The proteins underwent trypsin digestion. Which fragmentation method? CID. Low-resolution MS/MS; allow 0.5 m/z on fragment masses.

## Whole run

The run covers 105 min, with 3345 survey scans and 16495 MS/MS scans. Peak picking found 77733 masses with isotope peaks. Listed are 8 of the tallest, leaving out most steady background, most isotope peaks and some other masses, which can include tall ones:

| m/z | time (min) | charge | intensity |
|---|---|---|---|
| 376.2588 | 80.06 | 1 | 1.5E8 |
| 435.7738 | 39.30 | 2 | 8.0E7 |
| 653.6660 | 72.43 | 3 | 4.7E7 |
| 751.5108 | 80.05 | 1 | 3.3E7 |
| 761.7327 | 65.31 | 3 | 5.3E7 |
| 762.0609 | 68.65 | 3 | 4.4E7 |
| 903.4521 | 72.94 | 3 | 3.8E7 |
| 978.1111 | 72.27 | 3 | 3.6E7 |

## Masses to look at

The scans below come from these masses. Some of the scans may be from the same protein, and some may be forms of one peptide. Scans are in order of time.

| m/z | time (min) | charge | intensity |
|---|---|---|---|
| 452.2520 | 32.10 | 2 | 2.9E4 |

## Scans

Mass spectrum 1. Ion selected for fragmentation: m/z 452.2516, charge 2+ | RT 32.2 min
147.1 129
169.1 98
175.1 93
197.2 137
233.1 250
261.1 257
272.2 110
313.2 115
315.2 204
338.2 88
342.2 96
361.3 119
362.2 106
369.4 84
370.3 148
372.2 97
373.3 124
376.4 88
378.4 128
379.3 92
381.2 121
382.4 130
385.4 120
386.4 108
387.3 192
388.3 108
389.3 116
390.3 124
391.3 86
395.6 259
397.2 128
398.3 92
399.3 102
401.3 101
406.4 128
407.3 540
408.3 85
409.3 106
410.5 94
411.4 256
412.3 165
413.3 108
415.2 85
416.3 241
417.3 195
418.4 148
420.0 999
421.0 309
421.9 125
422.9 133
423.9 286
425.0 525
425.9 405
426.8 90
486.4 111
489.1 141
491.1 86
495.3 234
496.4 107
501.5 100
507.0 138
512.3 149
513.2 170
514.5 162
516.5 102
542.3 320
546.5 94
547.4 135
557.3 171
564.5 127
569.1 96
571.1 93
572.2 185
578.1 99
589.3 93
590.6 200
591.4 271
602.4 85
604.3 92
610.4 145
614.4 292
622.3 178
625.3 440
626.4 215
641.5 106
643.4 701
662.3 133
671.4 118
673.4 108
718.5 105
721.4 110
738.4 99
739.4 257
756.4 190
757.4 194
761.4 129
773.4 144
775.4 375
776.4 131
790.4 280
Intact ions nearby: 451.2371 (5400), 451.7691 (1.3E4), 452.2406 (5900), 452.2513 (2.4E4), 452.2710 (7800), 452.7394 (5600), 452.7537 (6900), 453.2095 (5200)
Candidate sequences: {"LFEPVGGGK": "more likely than not, 70%", "M[Oxidation]LTINPAK": "less likely, 5%"}
Assignments (best match):
y1 147.1
a2 233.1
y3 or b2 261.1
b3-H2O 372.2
b3 390.3
y5 417.3
b6-H2O 625.3
y7 643.4
b8-H2O 739.4
b8 757.4
y8 790.4

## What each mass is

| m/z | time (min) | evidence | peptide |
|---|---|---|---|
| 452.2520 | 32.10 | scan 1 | LFEPVGGGK (uncertain) |